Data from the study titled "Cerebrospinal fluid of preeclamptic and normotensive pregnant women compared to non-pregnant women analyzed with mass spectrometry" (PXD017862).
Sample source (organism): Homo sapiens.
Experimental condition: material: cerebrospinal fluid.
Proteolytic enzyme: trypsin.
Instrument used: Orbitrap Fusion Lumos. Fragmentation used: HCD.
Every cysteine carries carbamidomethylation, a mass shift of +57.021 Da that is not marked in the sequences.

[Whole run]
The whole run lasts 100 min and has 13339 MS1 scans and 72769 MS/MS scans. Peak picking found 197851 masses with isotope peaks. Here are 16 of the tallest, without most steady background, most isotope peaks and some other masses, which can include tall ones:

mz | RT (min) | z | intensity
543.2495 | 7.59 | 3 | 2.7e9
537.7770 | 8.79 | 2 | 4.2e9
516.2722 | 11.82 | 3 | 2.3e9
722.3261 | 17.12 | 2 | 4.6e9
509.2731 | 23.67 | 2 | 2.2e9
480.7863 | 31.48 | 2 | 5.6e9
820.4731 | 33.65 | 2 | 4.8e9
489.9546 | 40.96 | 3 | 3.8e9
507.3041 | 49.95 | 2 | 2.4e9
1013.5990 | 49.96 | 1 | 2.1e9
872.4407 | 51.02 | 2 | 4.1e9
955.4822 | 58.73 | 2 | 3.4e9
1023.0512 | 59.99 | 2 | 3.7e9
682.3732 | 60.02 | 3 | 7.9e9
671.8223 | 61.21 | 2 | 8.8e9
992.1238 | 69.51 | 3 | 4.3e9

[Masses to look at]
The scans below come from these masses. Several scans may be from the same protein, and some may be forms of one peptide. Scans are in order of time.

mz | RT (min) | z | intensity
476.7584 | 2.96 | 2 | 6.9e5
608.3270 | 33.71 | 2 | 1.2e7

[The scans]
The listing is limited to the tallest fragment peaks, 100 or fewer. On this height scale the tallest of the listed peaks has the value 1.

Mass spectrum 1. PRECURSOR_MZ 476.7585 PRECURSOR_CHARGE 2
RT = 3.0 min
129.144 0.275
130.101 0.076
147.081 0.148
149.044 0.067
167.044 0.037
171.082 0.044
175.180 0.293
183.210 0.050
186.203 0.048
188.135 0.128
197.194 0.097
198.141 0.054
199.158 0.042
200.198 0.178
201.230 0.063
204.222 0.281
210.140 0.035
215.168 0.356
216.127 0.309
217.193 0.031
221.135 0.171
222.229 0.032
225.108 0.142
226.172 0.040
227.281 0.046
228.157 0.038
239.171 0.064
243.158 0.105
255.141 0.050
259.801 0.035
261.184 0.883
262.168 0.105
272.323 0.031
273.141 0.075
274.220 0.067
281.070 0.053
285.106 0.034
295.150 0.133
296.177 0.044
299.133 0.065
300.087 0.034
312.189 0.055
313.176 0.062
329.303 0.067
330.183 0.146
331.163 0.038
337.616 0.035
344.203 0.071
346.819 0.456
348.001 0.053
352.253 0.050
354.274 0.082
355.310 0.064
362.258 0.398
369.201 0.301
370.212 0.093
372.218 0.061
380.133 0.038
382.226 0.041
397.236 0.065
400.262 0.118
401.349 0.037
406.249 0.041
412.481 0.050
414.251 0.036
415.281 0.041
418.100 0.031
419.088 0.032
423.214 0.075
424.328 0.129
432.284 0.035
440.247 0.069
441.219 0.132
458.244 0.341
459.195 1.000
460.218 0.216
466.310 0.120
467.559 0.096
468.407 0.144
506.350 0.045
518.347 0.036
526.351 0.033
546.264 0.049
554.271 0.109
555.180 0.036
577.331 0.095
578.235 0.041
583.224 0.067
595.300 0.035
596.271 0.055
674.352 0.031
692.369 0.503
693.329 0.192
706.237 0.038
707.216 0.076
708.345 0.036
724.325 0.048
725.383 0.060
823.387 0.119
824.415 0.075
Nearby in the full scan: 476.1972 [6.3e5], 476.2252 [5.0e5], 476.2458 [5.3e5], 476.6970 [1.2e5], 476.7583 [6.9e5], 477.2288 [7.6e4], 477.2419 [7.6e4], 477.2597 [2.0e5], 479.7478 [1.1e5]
Ions assigned: no ion series assigned
Peptide matches: no confident match

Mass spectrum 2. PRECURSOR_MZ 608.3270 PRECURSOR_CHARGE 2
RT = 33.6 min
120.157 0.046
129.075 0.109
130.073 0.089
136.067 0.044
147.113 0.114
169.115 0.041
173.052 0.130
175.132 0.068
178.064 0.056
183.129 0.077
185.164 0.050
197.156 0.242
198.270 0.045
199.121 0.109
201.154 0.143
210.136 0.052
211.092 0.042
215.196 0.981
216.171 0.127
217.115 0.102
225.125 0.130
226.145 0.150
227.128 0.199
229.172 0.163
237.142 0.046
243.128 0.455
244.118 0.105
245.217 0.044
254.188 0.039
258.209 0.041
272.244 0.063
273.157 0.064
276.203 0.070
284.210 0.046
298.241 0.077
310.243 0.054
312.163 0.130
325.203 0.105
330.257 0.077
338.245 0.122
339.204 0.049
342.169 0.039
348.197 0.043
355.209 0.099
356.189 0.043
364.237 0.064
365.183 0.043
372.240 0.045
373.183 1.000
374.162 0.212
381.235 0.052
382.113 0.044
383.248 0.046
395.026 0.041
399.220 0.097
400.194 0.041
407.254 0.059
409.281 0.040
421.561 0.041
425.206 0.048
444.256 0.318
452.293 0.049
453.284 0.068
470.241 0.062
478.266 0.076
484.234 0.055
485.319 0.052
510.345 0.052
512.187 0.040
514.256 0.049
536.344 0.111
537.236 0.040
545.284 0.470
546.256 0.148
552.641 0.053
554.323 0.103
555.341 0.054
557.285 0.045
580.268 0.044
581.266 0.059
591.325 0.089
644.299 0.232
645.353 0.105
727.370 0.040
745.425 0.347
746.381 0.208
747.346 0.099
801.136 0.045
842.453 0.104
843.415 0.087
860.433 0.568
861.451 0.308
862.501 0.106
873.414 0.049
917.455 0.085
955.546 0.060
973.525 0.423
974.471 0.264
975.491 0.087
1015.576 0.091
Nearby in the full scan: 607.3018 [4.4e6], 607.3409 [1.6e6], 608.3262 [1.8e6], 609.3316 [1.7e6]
Ions assigned: y1 = 147.11, y4 = 444.26, y5 = 545.28, y5²⁺ = 273.16, y7 = 745.43, y8 = 860.43, y9 = 973.53, b2 = 243.13, b8 = 843.42, y3-NH3 = 356.19, y7-H2O = 727.37, y8-H2O = 842.45, y9-H2O = 955.55, y9-H2O²⁺ = 478.27, b2-H2O = 225.13, y8 M+1 = 861.45
Peptide matches: {"ELLDTVTAPQ(deam)K": "highly likely"}

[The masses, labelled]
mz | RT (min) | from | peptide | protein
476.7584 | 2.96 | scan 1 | not assigned | -
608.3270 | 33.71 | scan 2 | ELLDTVTAPQ(deam)K | SERPINF1